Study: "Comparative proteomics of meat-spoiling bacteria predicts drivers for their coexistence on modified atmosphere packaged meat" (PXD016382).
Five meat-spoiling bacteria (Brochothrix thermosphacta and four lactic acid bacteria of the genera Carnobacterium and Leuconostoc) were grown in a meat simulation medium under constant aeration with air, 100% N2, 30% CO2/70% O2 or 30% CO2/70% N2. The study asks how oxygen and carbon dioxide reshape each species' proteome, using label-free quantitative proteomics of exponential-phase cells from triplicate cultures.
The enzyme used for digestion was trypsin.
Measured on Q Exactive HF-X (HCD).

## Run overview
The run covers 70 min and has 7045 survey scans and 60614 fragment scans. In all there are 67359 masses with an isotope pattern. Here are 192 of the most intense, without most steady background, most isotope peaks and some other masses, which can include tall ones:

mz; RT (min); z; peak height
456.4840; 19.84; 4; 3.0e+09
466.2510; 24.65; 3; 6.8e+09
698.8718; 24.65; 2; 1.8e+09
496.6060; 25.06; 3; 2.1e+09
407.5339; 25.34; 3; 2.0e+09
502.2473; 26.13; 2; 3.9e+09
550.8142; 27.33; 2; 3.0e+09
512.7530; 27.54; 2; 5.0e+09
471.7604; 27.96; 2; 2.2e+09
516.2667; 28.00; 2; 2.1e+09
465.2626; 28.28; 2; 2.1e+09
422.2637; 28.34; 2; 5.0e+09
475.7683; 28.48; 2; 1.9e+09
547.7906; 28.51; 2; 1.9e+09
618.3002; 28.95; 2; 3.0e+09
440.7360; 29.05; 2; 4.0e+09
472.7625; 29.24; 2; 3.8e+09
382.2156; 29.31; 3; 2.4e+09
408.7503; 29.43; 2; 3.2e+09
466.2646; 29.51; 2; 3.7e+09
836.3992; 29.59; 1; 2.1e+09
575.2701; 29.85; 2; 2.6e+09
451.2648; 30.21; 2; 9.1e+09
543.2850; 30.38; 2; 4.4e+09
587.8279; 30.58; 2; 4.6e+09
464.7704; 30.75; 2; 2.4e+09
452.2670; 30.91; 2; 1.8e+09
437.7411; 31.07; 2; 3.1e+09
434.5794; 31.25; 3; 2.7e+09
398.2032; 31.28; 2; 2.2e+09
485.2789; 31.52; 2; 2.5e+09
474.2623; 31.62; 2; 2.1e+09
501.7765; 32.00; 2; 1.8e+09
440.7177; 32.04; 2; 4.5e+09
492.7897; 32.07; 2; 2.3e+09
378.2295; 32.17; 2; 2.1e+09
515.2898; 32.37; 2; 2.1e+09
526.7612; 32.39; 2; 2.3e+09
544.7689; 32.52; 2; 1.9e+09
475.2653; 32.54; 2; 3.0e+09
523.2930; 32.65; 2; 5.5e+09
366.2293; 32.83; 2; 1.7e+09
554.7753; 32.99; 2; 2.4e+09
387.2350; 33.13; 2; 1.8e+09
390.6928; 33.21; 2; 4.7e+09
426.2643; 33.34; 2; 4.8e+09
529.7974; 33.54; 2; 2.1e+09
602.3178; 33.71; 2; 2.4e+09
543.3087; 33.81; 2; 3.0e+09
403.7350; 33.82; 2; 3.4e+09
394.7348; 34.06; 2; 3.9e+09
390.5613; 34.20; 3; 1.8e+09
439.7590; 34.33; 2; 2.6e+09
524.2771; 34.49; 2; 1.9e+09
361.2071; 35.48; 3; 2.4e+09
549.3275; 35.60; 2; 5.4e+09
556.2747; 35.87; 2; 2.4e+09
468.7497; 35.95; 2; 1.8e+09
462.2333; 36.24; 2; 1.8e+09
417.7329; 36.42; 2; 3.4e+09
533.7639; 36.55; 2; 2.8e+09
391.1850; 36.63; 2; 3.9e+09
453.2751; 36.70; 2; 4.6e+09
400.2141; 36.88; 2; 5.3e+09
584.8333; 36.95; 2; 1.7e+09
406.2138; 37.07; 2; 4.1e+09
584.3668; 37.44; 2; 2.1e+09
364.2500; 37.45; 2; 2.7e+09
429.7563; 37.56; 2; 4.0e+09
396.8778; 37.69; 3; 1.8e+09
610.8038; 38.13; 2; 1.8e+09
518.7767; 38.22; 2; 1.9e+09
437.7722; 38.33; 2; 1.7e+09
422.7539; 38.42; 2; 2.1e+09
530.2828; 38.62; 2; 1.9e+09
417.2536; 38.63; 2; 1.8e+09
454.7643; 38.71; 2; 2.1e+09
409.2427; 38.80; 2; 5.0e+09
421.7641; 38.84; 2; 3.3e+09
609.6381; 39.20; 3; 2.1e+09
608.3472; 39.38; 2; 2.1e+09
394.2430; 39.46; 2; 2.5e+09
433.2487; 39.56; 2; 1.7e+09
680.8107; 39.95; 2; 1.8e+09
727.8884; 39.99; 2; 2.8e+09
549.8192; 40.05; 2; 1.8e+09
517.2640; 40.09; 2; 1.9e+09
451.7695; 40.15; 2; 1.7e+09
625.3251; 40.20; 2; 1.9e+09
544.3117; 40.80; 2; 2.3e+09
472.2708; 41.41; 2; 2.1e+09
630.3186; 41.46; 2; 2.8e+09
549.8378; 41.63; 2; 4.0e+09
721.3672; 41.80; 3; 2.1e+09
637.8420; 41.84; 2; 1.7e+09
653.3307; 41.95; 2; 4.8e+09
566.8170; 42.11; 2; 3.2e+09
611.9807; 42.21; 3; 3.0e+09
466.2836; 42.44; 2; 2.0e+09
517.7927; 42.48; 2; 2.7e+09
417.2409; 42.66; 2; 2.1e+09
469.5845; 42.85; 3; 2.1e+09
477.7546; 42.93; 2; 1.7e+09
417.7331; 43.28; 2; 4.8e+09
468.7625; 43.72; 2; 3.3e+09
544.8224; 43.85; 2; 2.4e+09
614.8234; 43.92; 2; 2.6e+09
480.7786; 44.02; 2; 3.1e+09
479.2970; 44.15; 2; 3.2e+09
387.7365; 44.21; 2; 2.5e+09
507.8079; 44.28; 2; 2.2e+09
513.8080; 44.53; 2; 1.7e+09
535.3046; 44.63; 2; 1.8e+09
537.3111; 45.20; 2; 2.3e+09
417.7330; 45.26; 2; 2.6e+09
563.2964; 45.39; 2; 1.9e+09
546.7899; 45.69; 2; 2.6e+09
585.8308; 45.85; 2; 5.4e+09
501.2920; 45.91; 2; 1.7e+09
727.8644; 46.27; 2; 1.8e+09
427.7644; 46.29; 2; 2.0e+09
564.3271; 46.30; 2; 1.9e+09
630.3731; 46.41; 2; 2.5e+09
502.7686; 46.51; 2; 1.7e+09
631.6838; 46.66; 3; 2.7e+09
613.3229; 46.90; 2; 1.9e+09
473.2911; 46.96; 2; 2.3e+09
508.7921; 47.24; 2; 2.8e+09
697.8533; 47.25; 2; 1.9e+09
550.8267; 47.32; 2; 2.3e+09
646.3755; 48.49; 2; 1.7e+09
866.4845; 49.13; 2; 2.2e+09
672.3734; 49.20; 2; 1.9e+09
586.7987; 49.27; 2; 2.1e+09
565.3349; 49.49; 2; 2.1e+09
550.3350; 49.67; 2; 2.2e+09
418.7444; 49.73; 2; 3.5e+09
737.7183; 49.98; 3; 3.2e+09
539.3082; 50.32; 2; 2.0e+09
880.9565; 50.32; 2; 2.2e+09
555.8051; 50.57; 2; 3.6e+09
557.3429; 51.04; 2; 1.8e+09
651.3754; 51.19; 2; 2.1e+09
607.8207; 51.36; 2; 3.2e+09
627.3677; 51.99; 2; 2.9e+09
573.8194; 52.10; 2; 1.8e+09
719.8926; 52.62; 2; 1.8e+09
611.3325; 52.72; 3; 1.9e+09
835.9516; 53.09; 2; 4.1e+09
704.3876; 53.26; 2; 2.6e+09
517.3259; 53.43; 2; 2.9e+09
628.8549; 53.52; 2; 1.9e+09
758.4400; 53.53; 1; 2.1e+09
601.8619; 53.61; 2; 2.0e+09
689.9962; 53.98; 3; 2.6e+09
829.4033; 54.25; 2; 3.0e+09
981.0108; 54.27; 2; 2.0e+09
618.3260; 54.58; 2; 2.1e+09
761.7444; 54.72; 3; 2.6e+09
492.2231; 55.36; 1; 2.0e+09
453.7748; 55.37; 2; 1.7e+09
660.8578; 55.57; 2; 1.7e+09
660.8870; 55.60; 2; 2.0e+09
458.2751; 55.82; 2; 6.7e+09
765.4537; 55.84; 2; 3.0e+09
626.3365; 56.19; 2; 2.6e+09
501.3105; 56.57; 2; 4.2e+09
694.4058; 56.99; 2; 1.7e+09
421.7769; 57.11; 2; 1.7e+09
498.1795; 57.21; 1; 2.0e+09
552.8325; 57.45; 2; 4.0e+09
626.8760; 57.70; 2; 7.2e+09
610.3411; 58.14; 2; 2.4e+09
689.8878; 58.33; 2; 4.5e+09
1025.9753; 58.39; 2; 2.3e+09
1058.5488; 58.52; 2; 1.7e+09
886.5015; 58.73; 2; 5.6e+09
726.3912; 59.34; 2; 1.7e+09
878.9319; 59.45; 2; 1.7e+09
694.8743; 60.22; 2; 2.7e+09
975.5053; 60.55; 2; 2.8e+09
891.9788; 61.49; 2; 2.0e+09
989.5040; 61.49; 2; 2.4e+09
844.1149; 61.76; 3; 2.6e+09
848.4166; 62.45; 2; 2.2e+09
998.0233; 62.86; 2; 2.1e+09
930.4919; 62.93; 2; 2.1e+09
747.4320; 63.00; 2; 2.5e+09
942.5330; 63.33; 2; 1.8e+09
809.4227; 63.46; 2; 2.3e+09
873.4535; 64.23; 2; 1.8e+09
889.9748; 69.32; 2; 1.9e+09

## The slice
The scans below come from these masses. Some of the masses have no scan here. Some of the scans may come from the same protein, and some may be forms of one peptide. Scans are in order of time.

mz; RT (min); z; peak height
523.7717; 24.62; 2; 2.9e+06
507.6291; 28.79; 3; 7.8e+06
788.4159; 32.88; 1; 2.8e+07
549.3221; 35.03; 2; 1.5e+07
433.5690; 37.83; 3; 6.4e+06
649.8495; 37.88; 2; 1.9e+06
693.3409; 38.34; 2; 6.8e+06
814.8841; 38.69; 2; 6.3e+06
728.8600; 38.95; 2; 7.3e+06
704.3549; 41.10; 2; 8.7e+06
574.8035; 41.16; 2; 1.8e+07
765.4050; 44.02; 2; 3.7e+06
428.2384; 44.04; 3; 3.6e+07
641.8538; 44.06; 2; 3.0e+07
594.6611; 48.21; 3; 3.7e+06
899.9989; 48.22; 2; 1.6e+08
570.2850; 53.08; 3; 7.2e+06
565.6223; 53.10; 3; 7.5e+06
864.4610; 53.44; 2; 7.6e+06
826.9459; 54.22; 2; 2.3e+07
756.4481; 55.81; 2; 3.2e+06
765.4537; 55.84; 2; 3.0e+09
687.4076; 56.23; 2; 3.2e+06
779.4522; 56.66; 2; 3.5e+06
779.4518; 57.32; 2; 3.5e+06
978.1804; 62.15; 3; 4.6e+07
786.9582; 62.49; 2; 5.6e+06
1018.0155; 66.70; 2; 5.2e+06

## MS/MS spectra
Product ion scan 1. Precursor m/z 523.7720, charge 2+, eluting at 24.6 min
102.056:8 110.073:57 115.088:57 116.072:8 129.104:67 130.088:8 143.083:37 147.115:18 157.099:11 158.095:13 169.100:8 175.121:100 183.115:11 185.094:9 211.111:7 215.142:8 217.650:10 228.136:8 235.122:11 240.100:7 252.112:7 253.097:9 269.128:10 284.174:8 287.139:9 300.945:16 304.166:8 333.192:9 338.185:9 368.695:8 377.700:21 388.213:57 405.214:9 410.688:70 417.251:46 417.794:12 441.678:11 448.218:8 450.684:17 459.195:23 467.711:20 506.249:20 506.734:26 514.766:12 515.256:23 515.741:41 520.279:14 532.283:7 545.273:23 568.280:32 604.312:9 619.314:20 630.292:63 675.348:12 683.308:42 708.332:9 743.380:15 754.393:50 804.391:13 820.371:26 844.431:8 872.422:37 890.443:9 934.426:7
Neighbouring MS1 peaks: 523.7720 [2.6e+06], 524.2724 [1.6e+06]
Peak assignments:
mz,ion
102.056,Imm-E
129.104,a2
157.099,b2
158.095,y1-NH3
175.121,y1
287.139,y2-NH3
304.166,y2
388.213,y6²⁺
417.251,y3
514.766,precursor-H2O²⁺
532.283,y4
619.314,y5
630.292,b6
743.380,b7
844.431,a8
872.422,b8
890.443,y7
Top hit: GVDRSDIER, 0.99
Protein: Elongation factor Tu (tuf, A0A9Q3XTX4)

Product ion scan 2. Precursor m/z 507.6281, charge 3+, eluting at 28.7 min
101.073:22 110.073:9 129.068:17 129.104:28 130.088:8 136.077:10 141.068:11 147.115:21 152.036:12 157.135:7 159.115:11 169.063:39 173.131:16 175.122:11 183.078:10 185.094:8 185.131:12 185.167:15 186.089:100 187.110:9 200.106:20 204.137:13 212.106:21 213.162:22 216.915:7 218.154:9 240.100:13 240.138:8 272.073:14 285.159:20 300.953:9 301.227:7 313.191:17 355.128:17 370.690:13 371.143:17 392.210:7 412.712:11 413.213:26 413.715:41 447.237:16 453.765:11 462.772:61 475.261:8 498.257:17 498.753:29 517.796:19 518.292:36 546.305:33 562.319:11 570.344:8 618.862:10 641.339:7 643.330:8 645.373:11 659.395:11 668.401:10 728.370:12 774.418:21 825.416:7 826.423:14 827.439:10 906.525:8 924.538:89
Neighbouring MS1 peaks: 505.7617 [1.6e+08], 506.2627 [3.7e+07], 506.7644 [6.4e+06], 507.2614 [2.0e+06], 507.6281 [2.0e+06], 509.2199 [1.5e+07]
Peak assignments:
mz,ion
101.073,Imm-Q
110.073,Imm-H
129.104,y1-H2O
130.088,y1-NH3
147.115,y1
157.135,internal-LA-CO
169.063,b2-NH3
185.131,internal-LA
185.167,internal-VL-CO
186.089,b2
200.106,internal-AQ
213.162,internal-VL
285.159,b3
313.191,internal-LAQ
453.765,y8-H2O²⁺
462.772,y8²⁺
517.796,y9-H2O²⁺
518.292,y9-NH3²⁺
562.319,y10²⁺
570.344,y4
618.862,y11²⁺
659.395,y12-H2O²⁺
668.401,y12²⁺
906.525,y8-H2O
924.538,y8
Top hit: GQVLAQPGSIKTH(cam)K, 0.30 or GQVLAQPGSIK(cam)THK, 0.10
The peaks do not settle the modification site.
Protein: Elongation factor Tu (tuf, A0A9Q3XTX4), if the peptide is right

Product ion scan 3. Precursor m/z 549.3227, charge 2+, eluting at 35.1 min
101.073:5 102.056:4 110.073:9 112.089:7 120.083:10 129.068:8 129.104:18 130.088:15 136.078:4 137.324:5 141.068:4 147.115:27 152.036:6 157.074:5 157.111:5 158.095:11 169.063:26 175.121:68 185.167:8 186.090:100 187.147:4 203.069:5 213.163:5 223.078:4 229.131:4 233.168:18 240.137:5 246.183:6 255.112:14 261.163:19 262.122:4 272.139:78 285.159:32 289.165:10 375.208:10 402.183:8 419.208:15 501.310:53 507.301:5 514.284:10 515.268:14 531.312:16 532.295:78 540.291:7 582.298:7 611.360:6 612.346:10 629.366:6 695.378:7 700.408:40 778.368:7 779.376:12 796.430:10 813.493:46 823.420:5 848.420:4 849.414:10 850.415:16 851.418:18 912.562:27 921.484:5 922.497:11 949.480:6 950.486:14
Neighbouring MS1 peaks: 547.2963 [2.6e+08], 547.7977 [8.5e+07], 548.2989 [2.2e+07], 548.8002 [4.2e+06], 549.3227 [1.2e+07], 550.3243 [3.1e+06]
Peak assignments:
mz,ion
101.073,Imm-Q
129.104,y1-H2O
130.088,y1-NH3
147.115,y1
158.095,a2
169.063,b2-NH3
186.090,b2
285.159,b3
501.310,y5
611.360,y6-H2O
612.346,y6-NH3
629.366,y6
700.408,y7
813.493,y8
912.562,y9
Top hit: GQVLAQPGSIK, 0.90
Protein: Elongation factor Tu (tuf, A0A9Q3XTX4)

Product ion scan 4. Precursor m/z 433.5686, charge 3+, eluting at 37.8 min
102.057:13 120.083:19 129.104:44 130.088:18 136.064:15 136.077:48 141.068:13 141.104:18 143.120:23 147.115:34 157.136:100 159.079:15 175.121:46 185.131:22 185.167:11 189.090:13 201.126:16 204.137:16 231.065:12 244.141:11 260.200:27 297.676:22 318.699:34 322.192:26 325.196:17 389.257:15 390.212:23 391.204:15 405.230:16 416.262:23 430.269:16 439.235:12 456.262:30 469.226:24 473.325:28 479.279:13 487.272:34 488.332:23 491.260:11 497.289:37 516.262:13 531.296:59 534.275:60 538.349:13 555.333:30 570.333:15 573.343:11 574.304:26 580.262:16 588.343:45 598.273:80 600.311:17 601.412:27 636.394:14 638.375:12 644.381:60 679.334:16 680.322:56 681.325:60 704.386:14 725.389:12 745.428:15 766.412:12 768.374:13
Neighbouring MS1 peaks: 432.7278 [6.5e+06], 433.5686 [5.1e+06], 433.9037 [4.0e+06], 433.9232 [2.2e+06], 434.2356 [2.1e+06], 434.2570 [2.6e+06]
Peak assignments:
mz,ion
102.057,Imm-E
120.083,Imm-F
175.121,y1
322.192,y2
405.230,y3-CH4SO
430.269,b4
469.226,y3
534.275,y4-CH4SO
570.333,b6-H2O
580.262,y4-H2O
588.343,b6
598.273,y4
704.386,y6-CH4SO
768.374,y6
Top hit: KTTVTGIEM(ox)FR, 0.99
Protein: Elongation factor Tu (tuf, A0A9Q3XTX4)

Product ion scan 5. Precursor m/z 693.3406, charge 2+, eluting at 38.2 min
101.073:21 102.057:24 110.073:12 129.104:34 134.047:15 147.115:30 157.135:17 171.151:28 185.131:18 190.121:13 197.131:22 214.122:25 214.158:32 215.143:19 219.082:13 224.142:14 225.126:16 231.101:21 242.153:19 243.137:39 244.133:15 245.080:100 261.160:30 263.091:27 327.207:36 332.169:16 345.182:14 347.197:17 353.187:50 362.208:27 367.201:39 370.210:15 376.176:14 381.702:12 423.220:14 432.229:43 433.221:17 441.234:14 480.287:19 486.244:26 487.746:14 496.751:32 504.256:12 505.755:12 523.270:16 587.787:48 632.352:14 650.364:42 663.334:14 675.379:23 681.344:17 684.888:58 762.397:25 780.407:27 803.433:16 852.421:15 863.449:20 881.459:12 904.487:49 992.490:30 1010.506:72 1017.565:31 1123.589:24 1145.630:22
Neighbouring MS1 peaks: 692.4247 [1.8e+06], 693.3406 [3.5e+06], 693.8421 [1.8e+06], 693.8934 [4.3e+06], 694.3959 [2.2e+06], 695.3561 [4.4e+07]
Peak assignments:
mz,ion
102.057,Imm-E
110.073,Imm-H
134.047,y1
245.080,y2-H2O
263.091,y2
332.169,b8-H2O²⁺
376.176,y3
381.702,b9-H2O²⁺
432.229,b10-H2O²⁺
441.234,b10²⁺
496.751,b11-H2O²⁺
505.755,b11²⁺
523.270,b6
663.334,b8-H2O
681.344,b8
762.397,b9-H2O
780.407,b9
863.449,b10-H2O
881.459,b10
992.490,b11-H2O
1010.506,b11
1123.589,b12
Top hit: GHTVGAGTVTEIED, 0.99
Protein: Elongation factor Tu (tuf, A0A9Q3XTX4)

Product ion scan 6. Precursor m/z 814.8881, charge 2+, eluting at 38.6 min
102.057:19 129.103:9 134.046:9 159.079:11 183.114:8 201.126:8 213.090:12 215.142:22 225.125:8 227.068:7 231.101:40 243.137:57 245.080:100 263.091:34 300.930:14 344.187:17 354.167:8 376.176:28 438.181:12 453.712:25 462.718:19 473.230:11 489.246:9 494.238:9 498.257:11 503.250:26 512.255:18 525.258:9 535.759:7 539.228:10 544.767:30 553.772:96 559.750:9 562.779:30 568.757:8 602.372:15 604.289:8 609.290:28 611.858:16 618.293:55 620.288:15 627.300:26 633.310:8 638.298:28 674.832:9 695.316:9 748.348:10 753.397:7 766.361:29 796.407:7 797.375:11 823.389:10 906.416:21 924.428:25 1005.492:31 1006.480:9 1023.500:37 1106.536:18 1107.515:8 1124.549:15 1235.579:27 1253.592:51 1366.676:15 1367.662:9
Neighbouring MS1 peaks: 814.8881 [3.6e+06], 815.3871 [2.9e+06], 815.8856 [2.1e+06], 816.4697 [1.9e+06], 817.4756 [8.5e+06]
Relative to scan 5, this peptide measures about 243.10 Da heavier. The peaks in common include that scan's y1, y2 and y3. Moved by the same mass, divided by the ion's charge: that scan's b6 to 766.361 (b8 here), b8 to 924.428 (b10 here), b9 to 1023.500 (b11 here), b10 to 1124.549 (b12 here), b10²⁺ to 562.779 (b12²⁺ here).
Peak assignments:
mz,ion
102.057,a1
134.046,y1
159.079,a2
183.114,internal-TV-H2O
201.126,internal-TV
213.090,internal-TE-H2O
215.142,internal-EI-CO
225.125,internal-EI-H2O
231.101,internal-TE
243.137,internal-EI
245.080,y2-H2O
263.091,y2
344.187,internal-TEI
376.176,y3
438.181,b4
453.712,b10-H2O²⁺
462.718,b10²⁺
473.230,internal-TEIE
503.250,b11-H2O²⁺
512.255,b11²⁺
539.228,b5
553.772,b12-H2O²⁺
562.779,b12²⁺
618.293,b13-H2O²⁺
620.288,b6-H2O
627.300,b13²⁺
638.298,b6
674.832,b14-H2O²⁺
695.316,b7
748.348,b8-H2O
766.361,b8
823.389,b9
906.416,b10-H2O
924.428,b10
1005.492,b11-H2O
1023.500,b11
1106.536,b12-H2O
1124.549,b12
1235.579,b13-H2O
1253.592,b13
1366.676,b14
1367.662,y13-H2O
Top hit: EGGH(cam)TVGAGTVTEIED, 0.65 or E(cam)GGHTVGAGTVTEIED, 0.10
The peaks do not settle the modification site.
Protein: Elongation factor Tu (tuf, A0A9Q3XTX4), if the peptide is right

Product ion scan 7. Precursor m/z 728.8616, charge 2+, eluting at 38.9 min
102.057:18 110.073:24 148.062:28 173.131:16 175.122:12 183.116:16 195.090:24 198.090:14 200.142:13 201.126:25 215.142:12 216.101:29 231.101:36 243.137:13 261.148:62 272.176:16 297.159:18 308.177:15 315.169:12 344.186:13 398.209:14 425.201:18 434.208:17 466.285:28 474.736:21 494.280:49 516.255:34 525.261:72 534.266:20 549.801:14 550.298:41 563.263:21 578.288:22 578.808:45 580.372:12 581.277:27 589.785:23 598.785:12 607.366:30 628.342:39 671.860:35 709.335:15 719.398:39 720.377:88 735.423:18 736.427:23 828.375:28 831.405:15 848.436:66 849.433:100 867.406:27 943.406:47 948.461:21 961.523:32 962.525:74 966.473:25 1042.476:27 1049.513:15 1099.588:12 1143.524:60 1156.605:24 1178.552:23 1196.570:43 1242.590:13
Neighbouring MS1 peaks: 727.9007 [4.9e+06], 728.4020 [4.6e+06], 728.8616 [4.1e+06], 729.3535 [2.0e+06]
Peak assignments:
mz,ion
102.057,a1
110.073,Imm-H
148.062,y1
216.101,a3
243.137,y2-H2O
261.148,y2
344.186,internal-TEI
425.201,b10-H2O²⁺
434.208,b10²⁺
474.736,b11-H2O²⁺
525.261,b12-H2O²⁺
534.266,b12²⁺
563.263,b6-H2O
581.277,b6
589.785,b13-H2O²⁺
598.785,b13²⁺
709.335,b8
867.406,b10
948.461,b11-H2O
966.473,b11
1049.513,b12-H2O
1178.552,b13-H2O
1196.570,b13
Top hit: EGGHTVGAGTVTEIE, 0.99
Protein: Elongation factor Tu (tuf, A0A9Q3XTX4)

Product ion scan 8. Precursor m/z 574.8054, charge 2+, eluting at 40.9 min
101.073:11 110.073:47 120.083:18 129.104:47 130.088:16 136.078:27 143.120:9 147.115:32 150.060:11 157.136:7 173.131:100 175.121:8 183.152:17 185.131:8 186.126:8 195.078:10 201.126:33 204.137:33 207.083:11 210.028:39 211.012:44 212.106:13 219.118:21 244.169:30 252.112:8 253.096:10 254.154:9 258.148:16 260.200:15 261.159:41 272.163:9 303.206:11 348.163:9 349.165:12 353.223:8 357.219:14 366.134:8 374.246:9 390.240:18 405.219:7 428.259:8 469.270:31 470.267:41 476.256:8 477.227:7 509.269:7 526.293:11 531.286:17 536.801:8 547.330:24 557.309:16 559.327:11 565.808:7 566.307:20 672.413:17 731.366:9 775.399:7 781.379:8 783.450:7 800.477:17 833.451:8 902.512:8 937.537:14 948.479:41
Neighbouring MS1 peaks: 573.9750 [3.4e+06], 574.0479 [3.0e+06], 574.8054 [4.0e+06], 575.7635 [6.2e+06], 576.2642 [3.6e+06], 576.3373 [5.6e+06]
Peak assignments:
mz,ion
129.104,y1-H2O
130.088,y1-NH3
136.078,Imm-Y
147.115,y1
173.131,a2
201.126,b2
244.169,y2
366.134,internal-DSY
470.267,y4
833.451,y7
948.479,y8
Top hit: TVDSYIPEPK, 0.99
Protein: Elongation factor Tu (tuf, A0A9Q3XTX4)

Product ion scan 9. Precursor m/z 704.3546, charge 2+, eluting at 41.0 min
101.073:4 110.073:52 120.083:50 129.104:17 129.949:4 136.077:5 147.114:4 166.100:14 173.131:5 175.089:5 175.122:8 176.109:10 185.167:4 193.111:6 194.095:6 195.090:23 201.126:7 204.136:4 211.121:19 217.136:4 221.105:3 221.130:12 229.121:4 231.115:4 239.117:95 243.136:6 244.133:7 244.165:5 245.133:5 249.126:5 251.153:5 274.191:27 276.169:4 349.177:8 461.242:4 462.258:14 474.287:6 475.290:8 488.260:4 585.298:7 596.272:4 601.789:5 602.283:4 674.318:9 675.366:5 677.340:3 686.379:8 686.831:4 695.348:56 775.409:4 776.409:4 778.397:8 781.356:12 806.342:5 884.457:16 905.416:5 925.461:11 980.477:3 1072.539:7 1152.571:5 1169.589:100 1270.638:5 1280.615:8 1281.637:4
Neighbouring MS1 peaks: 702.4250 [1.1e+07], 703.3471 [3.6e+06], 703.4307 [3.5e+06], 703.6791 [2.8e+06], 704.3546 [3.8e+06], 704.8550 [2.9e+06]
Peak assignments:
mz,ion
101.073,Imm-Q
110.073,Imm-H
120.083,Imm-F
136.077,Imm-Y
211.121,a2
217.136,internal-PF-CO
221.105,b2-H2O
221.130,internal-FT-CO
231.115,internal-FT-H2O
239.117,b2
244.133,y2
245.133,internal-PF
249.126,internal-FT
585.298,y9²⁺
677.340,y5
695.348,precursor-H2O²⁺
778.397,y6
925.461,y7
1072.539,y8
1152.571,y9-NH3
1169.589,y9
1270.638,y10
Top hit: HTPFFTNYRPQ, 0.99
Protein: Elongation factor Tu (tuf, A0A9Q3XTX4)

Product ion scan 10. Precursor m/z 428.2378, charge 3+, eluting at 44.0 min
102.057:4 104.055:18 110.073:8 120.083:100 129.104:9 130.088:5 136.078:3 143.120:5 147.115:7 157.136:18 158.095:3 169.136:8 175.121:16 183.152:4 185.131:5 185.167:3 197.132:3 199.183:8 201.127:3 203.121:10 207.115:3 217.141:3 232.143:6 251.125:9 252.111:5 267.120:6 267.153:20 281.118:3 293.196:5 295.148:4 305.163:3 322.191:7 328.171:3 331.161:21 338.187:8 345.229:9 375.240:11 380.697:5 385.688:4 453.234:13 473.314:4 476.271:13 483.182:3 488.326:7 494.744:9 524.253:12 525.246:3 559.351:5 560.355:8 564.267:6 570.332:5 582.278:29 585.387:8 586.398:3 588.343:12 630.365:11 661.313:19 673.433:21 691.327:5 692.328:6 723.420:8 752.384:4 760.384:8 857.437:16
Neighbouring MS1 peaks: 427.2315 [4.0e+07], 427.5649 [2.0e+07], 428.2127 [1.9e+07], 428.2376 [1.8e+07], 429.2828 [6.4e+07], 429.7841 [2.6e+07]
Relative to scan 4, the neutral mass is about 15.99 Da lighter. The peaks in common include scan 4's b6, y1 and y2. Shifted by that mass: scan 4's y3 to 453.234, y4 to 582.278, y6 to 752.384.
Peak assignments:
mz,ion
102.057,Imm-E
104.055,Imm-M
120.083,Imm-F
158.095,y1-NH3
175.121,y1
305.163,y2-NH3
322.191,y2
453.234,y3
564.267,y4-H2O
570.332,b6-H2O
582.278,y4
588.343,b6
752.384,y6
Top hit: KTTVTGIEMFR, 0.99
Protein: Elongation factor Tu (tuf, A0A9Q3XTX4)
Likely interfering peptide: FFMPVHGEYR, 3+, precursor 428.21. Ions: b2 295.148, y2 338.187, y4 524.253, y5 661.313, y6 760.384, y7 857.437

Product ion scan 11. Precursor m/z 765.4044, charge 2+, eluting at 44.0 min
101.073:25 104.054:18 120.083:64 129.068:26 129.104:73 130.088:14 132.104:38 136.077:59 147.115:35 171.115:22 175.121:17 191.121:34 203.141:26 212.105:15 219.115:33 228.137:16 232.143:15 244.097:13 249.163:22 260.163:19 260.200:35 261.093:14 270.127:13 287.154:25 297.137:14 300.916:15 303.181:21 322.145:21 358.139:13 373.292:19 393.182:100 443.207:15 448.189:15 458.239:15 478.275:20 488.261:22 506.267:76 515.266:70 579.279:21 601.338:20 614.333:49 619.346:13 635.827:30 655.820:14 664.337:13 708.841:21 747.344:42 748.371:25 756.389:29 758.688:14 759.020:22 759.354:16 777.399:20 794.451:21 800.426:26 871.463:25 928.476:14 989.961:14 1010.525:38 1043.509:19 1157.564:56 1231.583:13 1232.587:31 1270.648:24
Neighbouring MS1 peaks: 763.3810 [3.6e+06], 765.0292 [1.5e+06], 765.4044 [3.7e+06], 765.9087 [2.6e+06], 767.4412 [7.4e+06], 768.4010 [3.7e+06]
Peak assignments:
mz,ion
101.073,Imm-Q
132.104,y1
203.141,y2
244.097,internal-AGD
260.163,y3
358.139,internal-AGDN
579.279,b11²⁺
601.338,b5
635.827,b12²⁺
655.820,b13-NH3²⁺
664.337,b13²⁺
756.389,precursor-H2O²⁺
800.426,b7
871.463,b8
928.476,b9
1043.509,b10
1157.564,b11
1270.648,b12
Top hit: KTLEEAQAGDNIGAL, 0.99
Protein: Elongation factor Tu (tuf, A0A9Q3XTX4)

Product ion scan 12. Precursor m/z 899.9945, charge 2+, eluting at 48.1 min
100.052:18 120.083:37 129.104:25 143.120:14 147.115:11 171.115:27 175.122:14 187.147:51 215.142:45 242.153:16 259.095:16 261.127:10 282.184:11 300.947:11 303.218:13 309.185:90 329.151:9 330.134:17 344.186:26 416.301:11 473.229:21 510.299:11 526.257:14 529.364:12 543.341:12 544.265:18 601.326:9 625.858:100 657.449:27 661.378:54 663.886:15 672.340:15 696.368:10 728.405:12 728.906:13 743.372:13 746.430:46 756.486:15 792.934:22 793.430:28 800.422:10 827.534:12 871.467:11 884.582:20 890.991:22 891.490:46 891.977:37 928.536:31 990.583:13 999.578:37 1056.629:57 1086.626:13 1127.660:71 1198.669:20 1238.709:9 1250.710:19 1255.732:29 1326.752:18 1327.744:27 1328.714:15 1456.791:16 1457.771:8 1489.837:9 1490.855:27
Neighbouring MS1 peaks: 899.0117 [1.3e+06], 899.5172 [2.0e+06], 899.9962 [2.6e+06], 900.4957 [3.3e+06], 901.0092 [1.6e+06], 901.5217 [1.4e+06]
Peak assignments: none made
Top hit: unidentified

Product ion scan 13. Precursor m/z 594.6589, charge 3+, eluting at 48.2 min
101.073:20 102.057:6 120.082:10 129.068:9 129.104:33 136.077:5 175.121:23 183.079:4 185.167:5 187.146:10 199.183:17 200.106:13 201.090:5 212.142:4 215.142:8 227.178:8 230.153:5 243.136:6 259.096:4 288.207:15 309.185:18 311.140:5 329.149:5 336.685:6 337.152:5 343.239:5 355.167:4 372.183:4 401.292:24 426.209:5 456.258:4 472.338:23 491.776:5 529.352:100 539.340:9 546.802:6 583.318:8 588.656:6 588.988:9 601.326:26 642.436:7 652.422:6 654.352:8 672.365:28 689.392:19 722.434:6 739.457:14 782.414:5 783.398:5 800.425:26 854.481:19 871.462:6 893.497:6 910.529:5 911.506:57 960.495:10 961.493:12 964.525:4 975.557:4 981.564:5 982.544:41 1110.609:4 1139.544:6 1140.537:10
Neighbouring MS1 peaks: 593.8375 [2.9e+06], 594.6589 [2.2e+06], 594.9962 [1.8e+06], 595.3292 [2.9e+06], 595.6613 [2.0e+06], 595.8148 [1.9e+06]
Relative to scan 11, this peptide measures about 252.16 Da heavier. The peaks in common include that scan's b5, b7 and b8.
Peak assignments:
mz,ion
101.073,Imm-Q
102.057,Imm-E
129.068,internal-AG
175.121,y1
183.079,internal-EA-H2O
187.146,internal-TL-CO
199.183,internal-LL-CO
200.106,internal-AQ
201.090,internal-EA
212.142,b2-H2O
215.142,internal-TL
227.178,internal-LL
230.153,b2
243.136,internal-LE
259.096,internal-EE
288.207,y2
311.140,internal-EAQ-H2O
329.149,internal-EAQ
336.685,b6²⁺
343.239,b3
372.183,internal-LEE
401.292,y3
456.258,y9²⁺
491.776,y10²⁺
529.352,y5
546.802,y11-H2O²⁺
583.318,b5-H2O
588.656,precursor-H2O³⁺
588.988,precursor-NH3³⁺
601.326,b5
642.436,y6
654.352,b6-H2O
672.365,b6
722.434,y7-NH3
739.457,y7
782.414,b7-H2O
783.398,b7-NH3
800.425,b7
854.481,y8
871.462,b8
893.497,y9-H2O
911.506,y9
964.525,y10-H2O
982.544,y10
1110.609,y11
1140.537,b11
Top hit: KTLEEAQAGDN(-nh3)IGALLR, 0.75
Protein: Elongation factor Tu (tuf, A0A9Q3XTX4), if the peptide is right

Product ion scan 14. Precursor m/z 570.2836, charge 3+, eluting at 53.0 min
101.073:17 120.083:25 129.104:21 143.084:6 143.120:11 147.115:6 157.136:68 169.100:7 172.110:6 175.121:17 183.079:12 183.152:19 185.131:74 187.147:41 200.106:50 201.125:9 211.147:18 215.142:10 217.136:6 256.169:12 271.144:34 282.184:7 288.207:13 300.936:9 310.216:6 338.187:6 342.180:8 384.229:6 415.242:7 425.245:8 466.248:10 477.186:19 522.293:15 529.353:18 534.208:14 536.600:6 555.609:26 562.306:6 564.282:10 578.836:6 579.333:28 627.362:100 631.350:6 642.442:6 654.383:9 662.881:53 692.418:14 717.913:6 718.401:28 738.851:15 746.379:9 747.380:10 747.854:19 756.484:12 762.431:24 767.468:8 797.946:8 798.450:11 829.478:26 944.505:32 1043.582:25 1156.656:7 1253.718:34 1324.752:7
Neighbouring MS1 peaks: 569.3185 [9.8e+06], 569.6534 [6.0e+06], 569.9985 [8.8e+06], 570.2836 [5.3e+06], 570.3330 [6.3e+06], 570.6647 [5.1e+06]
Peak assignments:
mz,ion
101.073,Imm-Q
175.121,y1
187.147,a2
215.142,b2
288.207,y2
529.353,y5
536.600,y15³⁺
564.282,precursor-H2O³⁺
642.442,y6
738.851,y14-H2O²⁺
747.854,y14²⁺
756.484,y7
Top hit: TLEEAQAGDNIGALLR with a calcium ion in place of two protons (+37.947 Da); the site is not settled, 0.40
Protein: Elongation factor Tu (tuf, A0A9Q3XTX4), if the peptide is right

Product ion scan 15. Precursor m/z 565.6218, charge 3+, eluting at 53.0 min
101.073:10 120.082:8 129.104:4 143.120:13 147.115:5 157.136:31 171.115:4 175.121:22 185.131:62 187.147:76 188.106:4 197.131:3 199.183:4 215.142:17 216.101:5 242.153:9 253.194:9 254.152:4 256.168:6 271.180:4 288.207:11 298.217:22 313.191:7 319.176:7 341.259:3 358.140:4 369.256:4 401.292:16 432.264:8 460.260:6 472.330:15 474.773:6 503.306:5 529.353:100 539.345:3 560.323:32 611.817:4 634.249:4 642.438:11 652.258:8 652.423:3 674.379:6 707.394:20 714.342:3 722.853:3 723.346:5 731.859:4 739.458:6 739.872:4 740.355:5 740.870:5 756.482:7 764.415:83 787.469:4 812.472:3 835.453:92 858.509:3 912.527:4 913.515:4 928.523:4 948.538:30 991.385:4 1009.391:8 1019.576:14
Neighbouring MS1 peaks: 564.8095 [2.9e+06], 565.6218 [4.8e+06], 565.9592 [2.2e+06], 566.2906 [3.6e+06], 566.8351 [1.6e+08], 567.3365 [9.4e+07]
Peak assignments:
mz,ion
101.073,Imm-Q
175.121,y1
187.147,a2
197.131,b2-H2O
215.142,b2
242.153,internal-IGA
271.180,y2-NH3
288.207,y2
298.217,internal-ALL
358.140,internal-AGDN
401.292,y3
472.330,y4
529.353,y5
642.438,y6
731.859,y14-H2O²⁺
739.458,y7-NH3
756.482,y7
Top hit: TLEEAQAGDNIGALLR with an aluminium ion in place of three protons (+23.958 Da) (unlocalised), 0.90
Protein: Elongation factor Tu (tuf, A0A9Q3XTX4)

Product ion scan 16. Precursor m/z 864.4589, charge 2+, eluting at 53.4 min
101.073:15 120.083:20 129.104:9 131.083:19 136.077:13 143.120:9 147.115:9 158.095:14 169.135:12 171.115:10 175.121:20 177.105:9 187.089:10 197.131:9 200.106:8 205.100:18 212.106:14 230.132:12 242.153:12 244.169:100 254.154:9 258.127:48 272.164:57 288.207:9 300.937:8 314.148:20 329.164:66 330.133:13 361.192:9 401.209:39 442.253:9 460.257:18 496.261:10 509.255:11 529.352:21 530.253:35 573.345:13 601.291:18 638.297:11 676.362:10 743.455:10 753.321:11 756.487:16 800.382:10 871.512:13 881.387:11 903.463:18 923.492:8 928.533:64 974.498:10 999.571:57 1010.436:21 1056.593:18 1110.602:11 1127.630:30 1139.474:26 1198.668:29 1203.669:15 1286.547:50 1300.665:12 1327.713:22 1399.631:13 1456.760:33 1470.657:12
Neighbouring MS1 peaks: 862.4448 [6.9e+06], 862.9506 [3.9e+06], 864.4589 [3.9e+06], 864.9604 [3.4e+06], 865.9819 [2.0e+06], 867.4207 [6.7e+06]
Against scan 15, this peptide measures about 33.06 Da heavier. Shared peaks include that scan's y1, y2, y5 and y7.
Peak assignments:
mz,ion
101.073,Imm-Q
131.083,a1
143.120,internal-IG-CO
158.095,y1-NH3
171.115,internal-IG
175.121,y1
200.106,internal-AQ
242.153,internal-IGA
244.169,a2
254.154,b2-H2O
272.164,b2
288.207,y2
330.133,internal-EEA
401.209,b3
529.352,y5
530.253,b4
601.291,b5
756.487,y7
800.382,b7
871.512,y8
928.533,y9
999.571,y10
1110.602,y11-NH3
1127.630,y11
1198.668,y12
1327.713,y13
1456.760,y14
Top hit: (cam)-TLEEAQAGDNIGALLR, 0.70
Protein: Elongation factor Tu (tuf, A0A9Q3XTX4), if the peptide is right

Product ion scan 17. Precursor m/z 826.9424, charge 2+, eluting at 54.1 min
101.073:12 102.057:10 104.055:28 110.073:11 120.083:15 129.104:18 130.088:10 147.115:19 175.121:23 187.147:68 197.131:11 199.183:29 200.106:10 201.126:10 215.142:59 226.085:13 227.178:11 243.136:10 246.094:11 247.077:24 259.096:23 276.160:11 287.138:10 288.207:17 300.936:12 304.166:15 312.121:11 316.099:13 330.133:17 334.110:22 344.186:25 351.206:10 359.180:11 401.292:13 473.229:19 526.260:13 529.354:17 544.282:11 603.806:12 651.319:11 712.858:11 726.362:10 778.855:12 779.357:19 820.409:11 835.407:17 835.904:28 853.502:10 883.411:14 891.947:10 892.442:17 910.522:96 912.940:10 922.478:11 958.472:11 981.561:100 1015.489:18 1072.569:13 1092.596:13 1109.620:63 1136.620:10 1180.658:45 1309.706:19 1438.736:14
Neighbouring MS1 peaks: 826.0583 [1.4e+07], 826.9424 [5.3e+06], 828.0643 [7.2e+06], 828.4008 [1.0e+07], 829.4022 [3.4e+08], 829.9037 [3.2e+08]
Relative to scan 15, the neutral mass is about 41.97 Da lighter. The peaks in common include that scan's b2, y1, y2, y3 and y5.
Peak assignments:
mz,ion
101.073,Imm-Q
102.057,Imm-E
175.121,y1
187.147,a2
197.131,b2-H2O
199.183,internal-LL-CO
200.106,internal-AQ
215.142,b2
226.085,internal-AGD(-h2o)
227.178,internal-LL
243.136,internal-LE
259.096,internal-EE
288.207,y2
312.121,internal-EEA-H2O
330.133,internal-EEA
344.186,b3
401.292,y3
473.229,b4
526.260,b5-H2O
529.354,y5
853.502,y8
910.522,y9
981.561,y10
1092.596,y11-NH3
1109.620,y11
1180.658,y12
1309.706,y13
1438.736,y14
Top hit: TLEEAQAGD(-h2o)NIGALLR, 0.85
Protein: Elongation factor Tu (tuf, A0A9Q3XTX4)

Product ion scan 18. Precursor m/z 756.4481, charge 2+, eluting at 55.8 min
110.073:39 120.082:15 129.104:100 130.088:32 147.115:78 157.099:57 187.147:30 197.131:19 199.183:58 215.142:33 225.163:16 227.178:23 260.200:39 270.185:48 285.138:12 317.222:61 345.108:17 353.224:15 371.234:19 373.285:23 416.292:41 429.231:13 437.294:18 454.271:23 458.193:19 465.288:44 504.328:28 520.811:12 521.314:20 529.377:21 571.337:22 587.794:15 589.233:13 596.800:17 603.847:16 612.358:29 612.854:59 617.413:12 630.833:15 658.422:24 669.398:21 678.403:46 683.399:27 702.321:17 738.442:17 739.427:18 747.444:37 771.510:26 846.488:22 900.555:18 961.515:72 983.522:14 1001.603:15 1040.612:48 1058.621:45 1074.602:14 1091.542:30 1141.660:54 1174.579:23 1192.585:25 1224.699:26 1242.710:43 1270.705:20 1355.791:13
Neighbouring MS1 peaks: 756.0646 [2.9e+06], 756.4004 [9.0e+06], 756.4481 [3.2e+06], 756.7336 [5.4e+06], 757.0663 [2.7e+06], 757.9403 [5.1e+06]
Peak assignments:
mz,ion
129.104,a2
130.088,y1-NH3
147.115,y1
157.099,b2
187.147,internal-LT-CO
197.131,internal-LT-H2O
215.142,internal-LT
260.200,y2
270.185,b3
317.222,y3
353.224,b4-H2O
371.234,b4
416.292,y4
454.271,b5
520.811,y10-H2O²⁺
529.377,y5
571.337,y11²⁺
612.854,y12-H2O²⁺
658.422,y6
669.398,y13-H2O²⁺
678.403,y13²⁺
747.444,precursor-H2O²⁺
771.510,y7
900.555,y8
983.522,b10
1001.603,y9
1040.612,y10-H2O
1058.621,y10
1141.660,y11
1224.699,y12-H2O
1242.710,y12
1355.791,y13
Top hit: GVLTT(-h2o)GTEIEIVGLK, 0.80 or GVLTTGT(-h2o)EIEIVGLK, 0.05
The peaks do not settle the modification site.
Protein: Elongation factor Tu (tuf, A0A9Q3XTX4)

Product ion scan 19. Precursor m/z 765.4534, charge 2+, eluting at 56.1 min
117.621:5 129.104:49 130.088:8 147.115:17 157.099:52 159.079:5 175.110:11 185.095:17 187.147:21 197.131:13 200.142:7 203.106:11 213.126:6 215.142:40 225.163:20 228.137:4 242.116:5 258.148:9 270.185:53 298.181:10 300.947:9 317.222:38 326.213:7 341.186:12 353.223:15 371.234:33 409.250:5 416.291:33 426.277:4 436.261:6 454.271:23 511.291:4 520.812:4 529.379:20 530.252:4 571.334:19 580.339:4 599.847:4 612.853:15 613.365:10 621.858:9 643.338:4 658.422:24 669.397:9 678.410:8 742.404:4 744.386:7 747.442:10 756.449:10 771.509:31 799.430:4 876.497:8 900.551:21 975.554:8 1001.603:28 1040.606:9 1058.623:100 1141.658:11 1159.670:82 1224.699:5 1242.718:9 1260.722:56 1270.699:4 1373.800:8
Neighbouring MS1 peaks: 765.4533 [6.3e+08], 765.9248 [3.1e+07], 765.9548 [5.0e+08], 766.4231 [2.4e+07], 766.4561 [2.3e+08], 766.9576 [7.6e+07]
Peak assignments:
mz,ion
129.104,a2
130.088,y1-NH3
147.115,y1
157.099,b2
159.079,internal-TG
175.110,internal-TT-CO
185.095,internal-TT-H2O
187.147,internal-LT-CO
197.131,internal-LT-H2O
203.106,internal-TT
215.142,internal-LT
270.185,b3
317.222,y3
353.223,b4-H2O
371.234,b4
416.291,y4
454.271,b5-H2O
511.291,b6-H2O
520.812,y10-H2O²⁺
529.379,y5
571.334,y11-H2O²⁺
580.339,y11²⁺
621.858,y12-H2O²⁺
658.422,y6
756.449,precursor-H2O²⁺
771.509,y7
900.551,y8
1001.603,y9
1040.606,y10-H2O
1058.623,y10
1141.658,y11-H2O
1159.670,y11
1242.718,y12-H2O
1260.722,y12
1270.699,b13
1373.800,y13
Top hit: GVLTTGTEIEIVGLK, 0.99
Protein: Elongation factor Tu (tuf, A0A9Q3XTX4)

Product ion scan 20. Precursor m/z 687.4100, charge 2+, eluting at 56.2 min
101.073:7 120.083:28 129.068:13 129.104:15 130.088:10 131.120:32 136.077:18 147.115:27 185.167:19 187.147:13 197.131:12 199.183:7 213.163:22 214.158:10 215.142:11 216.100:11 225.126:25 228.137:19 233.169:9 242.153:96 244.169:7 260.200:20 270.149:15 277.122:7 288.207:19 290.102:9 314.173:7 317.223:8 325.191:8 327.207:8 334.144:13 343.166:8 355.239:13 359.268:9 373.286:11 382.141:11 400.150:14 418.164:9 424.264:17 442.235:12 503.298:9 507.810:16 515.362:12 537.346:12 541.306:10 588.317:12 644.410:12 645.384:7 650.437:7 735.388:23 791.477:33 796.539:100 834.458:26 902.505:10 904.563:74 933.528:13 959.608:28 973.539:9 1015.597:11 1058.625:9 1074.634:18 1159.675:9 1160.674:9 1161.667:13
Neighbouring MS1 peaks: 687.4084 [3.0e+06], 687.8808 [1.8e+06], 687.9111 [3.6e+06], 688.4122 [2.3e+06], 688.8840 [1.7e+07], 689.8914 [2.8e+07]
Against scan 19, the neutral mass is about 156.09 Da lighter. Shared peaks include scan 19's y1, y3, y10 and y11. Moved by the same mass: that scan's b4 to 215.142 (b2 here), y4 to 260.200 (y2 here).
Peak assignments:
mz,ion
129.104,y1-H2O
130.088,y1-NH3
147.115,y1
187.147,a2
197.131,b2-H2O
215.142,b2
260.200,y2
317.223,y3
1058.625,y10
1159.675,y11
1160.674,y11+i
Top hit: LTTGTEIEIVGLK, 0.85
Protein: Elongation factor Tu (tuf, A0A9Q3XTX4)

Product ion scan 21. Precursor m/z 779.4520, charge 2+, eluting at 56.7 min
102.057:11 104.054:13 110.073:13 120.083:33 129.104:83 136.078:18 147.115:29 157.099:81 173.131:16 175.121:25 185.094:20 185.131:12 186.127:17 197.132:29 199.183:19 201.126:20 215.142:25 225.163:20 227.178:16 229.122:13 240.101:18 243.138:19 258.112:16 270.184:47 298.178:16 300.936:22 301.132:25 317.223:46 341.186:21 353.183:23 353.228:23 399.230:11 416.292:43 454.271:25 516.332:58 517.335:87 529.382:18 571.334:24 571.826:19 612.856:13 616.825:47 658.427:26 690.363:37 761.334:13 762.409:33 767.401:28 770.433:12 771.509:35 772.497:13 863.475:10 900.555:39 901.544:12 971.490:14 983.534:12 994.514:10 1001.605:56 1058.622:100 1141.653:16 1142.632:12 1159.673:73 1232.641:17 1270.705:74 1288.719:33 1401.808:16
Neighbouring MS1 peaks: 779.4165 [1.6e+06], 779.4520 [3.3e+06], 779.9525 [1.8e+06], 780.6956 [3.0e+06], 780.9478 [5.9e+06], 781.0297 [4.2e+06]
Compared with scan 19, the neutral mass is about 28.00 Da heavier. Recurring here: that scan's y4, y5, y6, y7, y8, y9, y10 and y11. Moved by the same mass: scan 19's b4 to 399.230, y12 to 1288.719, y13 to 1401.808.
Peak assignments:
mz,ion
102.057,Imm-E
129.104,a2
147.115,y1
157.099,b2
215.142,internal-LT(fo)-CO
243.138,internal-LT(fo)
270.184,b3
317.223,y3
399.230,b4
416.292,y4
529.382,y5
571.334,y11-H2O²⁺
571.826,y11-NH3²⁺
658.427,y6
771.509,y7
900.555,y8
1001.605,y9
1058.622,y10
1141.653,y11-H2O
1159.673,y11
1270.705,y12-H2O
1288.719,y12
1401.808,y13
Top hit: GVLT(fo)TGTEIEIVGLK, 0.90
Protein: Elongation factor Tu (tuf, A0A9Q3XTX4)

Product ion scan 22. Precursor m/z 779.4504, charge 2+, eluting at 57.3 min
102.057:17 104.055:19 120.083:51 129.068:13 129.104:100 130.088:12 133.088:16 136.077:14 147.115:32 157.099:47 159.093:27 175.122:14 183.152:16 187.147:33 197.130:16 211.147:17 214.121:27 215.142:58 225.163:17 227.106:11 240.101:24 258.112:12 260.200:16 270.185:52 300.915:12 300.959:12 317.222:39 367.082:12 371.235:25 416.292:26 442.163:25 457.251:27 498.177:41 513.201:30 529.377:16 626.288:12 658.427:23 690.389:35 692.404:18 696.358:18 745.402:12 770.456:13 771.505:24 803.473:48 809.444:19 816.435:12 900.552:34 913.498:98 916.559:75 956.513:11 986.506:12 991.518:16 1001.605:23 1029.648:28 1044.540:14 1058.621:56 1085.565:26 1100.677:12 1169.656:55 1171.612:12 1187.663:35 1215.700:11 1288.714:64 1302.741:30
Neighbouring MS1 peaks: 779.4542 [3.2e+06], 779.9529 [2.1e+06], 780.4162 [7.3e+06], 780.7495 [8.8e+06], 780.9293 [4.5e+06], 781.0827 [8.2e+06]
The same precursor as scan 21. A modification may sit on another residue here, which would move the fragments between the two sites. The peaks in common include that scan's y4, y5, y6, y7, y8, y9, y10 and y12.
Peak assignments:
mz,ion
102.057,Imm-E
129.104,a2
130.088,y1-NH3
147.115,y1
157.099,b2
260.200,y2
270.185,b3
317.222,y3
371.235,b4
416.292,y4
529.377,y5
658.427,y6
692.404,y13-H2O²⁺
771.505,y7
900.552,y8
1001.605,y9
1058.621,y10
1169.656,y11-H2O
1187.663,y11
1288.714,y12
Top hit: GVLTT(fo)GTEIEIVGLK, 0.90
Protein: Elongation factor Tu (tuf, A0A9Q3XTX4)

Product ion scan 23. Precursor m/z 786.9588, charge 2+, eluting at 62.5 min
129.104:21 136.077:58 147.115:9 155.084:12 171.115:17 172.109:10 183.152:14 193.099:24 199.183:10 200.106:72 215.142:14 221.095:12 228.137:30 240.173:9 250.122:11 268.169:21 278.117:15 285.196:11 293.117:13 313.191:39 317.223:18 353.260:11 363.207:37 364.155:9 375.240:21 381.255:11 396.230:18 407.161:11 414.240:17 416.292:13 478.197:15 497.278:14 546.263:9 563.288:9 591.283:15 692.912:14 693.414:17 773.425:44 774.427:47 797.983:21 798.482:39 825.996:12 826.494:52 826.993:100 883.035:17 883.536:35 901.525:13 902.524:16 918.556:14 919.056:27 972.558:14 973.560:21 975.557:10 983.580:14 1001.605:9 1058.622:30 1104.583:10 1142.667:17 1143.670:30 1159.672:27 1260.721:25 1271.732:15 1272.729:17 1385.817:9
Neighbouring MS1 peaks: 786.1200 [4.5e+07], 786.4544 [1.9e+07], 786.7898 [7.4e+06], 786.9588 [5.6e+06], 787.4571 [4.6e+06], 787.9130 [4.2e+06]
Against scan 19, this peptide measures about 43.01 Da heavier. The peaks in common include scan 19's y1, y3, y4, y9, y10, y11 and y12. Moved by the same mass: scan 19's b2 to 200.106, b3 to 313.191, b4 to 414.240.
Peak assignments:
mz,ion
129.104,y1-H2O
147.115,y1
172.109,a2
200.106,b2
285.196,a3
313.191,b3
317.223,y3
396.230,b4-H2O
414.240,b4
416.292,y4
497.278,b5-H2O
1001.605,y9
1058.622,y10
1159.672,y11
1260.721,y12
Top hit: (carb)-GVLTTGTEIEIVGLK, 0.85
Protein: Elongation factor Tu (tuf, A0A9Q3XTX4)

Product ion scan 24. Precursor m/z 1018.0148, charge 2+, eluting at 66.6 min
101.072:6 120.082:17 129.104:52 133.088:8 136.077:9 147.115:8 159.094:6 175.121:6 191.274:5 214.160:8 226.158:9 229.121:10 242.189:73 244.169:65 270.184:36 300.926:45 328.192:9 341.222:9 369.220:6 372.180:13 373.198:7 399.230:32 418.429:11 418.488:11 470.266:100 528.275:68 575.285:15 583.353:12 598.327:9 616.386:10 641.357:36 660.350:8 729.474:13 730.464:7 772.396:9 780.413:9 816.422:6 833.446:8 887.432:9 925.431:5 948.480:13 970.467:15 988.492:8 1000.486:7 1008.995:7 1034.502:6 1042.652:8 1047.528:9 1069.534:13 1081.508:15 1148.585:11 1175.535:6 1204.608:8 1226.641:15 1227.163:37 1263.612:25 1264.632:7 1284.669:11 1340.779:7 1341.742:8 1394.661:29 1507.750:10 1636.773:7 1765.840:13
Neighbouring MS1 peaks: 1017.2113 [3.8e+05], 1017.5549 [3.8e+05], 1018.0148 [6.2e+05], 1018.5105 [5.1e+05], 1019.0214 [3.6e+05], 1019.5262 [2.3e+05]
Against scan 8, the neutral mass is about 886.42 Da heavier. The peaks in common include scan 8's y1, y2, y4, y7 and y8.
Peak assignments:
mz,ion
129.104,a1
136.077,Imm-Y
147.115,y1
226.158,y2-H2O
242.189,a2
244.169,y2
270.184,b2
372.180,internal-IEE
399.230,b3
470.266,y4
528.275,b4
583.353,y5
641.357,b5
772.396,b6
816.422,y7-NH3
833.446,y7
887.432,b7
948.480,y8
970.467,b8-H2O
988.492,b8
1008.995,precursor-H2O²⁺
1047.528,y9
1069.534,b9-H2O
1148.585,y10
1263.612,y11
1394.661,y12
1507.750,y13
1636.773,y14
1765.840,y15
Top hit: (cam)-VIEELMDTVDSYIPEPK, 0.70
Protein: Elongation factor Tu (tuf, A0A9Q3XTX4), if the peptide is right

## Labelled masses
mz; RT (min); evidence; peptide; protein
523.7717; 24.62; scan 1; GVDRSDIER; tuf
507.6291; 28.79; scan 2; GQVLAQPGSIKTH(cam)K (only a guess); tuf, if the peptide is right
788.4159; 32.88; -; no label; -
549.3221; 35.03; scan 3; GQVLAQPGSIK; tuf
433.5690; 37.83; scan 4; KTTVTGIEM(ox)FR; tuf
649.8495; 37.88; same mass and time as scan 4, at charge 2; KTTVTGIEM(ox)FR; tuf
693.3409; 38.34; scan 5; GHTVGAGTVTEIED; tuf
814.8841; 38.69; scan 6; EGGH(cam)TVGAGTVTEIED (uncertain); tuf, if the peptide is right
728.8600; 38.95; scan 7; EGGHTVGAGTVTEIE; tuf
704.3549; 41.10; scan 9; HTPFFTNYRPQ; tuf
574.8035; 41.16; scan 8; TVDSYIPEPK; tuf
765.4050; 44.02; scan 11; KTLEEAQAGDNIGAL; tuf
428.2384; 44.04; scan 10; KTTVTGIEMFR; tuf
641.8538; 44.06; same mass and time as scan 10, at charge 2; KTTVTGIEMFR; tuf
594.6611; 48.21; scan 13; KTLEEAQAGDN(-nh3)IGALLR (uncertain); tuf, if the peptide is right
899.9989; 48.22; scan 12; no label; -
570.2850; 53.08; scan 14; TLEEAQAGDNIGALLR with a calcium ion in place of two protons (+37.947 Da) (unlocalised) (only a guess); tuf, if the peptide is right
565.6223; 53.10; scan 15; TLEEAQAGDNIGALLR with an aluminium ion in place of three protons (+23.958 Da); the site is not settled; tuf
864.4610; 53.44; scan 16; (cam)-TLEEAQAGDNIGALLR (uncertain); tuf, if the peptide is right
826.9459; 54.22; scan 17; TLEEAQAGD(-h2o)NIGALLR; tuf
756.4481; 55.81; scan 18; GVLTT(-h2o)GTEIEIVGLK (site uncertain); tuf
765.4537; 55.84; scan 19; GVLTTGTEIEIVGLK; tuf
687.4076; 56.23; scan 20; LTTGTEIEIVGLK; tuf
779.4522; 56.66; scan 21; GVLT(fo)TGTEIEIVGLK; tuf
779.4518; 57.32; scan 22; GVLTT(fo)GTEIEIVGLK; tuf
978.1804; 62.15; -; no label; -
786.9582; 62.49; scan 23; (carb)-GVLTTGTEIEIVGLK; tuf
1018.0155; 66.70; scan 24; (cam)-VIEELMDTVDSYIPEPK (uncertain); tuf, if the peptide is right

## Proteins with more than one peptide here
- Scans 1, 3, 4, 5, 7, 8, 9, 10, 11, 15, 17, 18, 19, 20, 21, 22 and 23: 11 peptides of Elongation factor Tu (tuf, A0A9Q3XTX4). These scans cover residues 195-204, 235-249, 254-301, 321-331 and 380-395 of its 395 residues. Scans 2, 6, 13, 14, 16 and 24 may belong here too.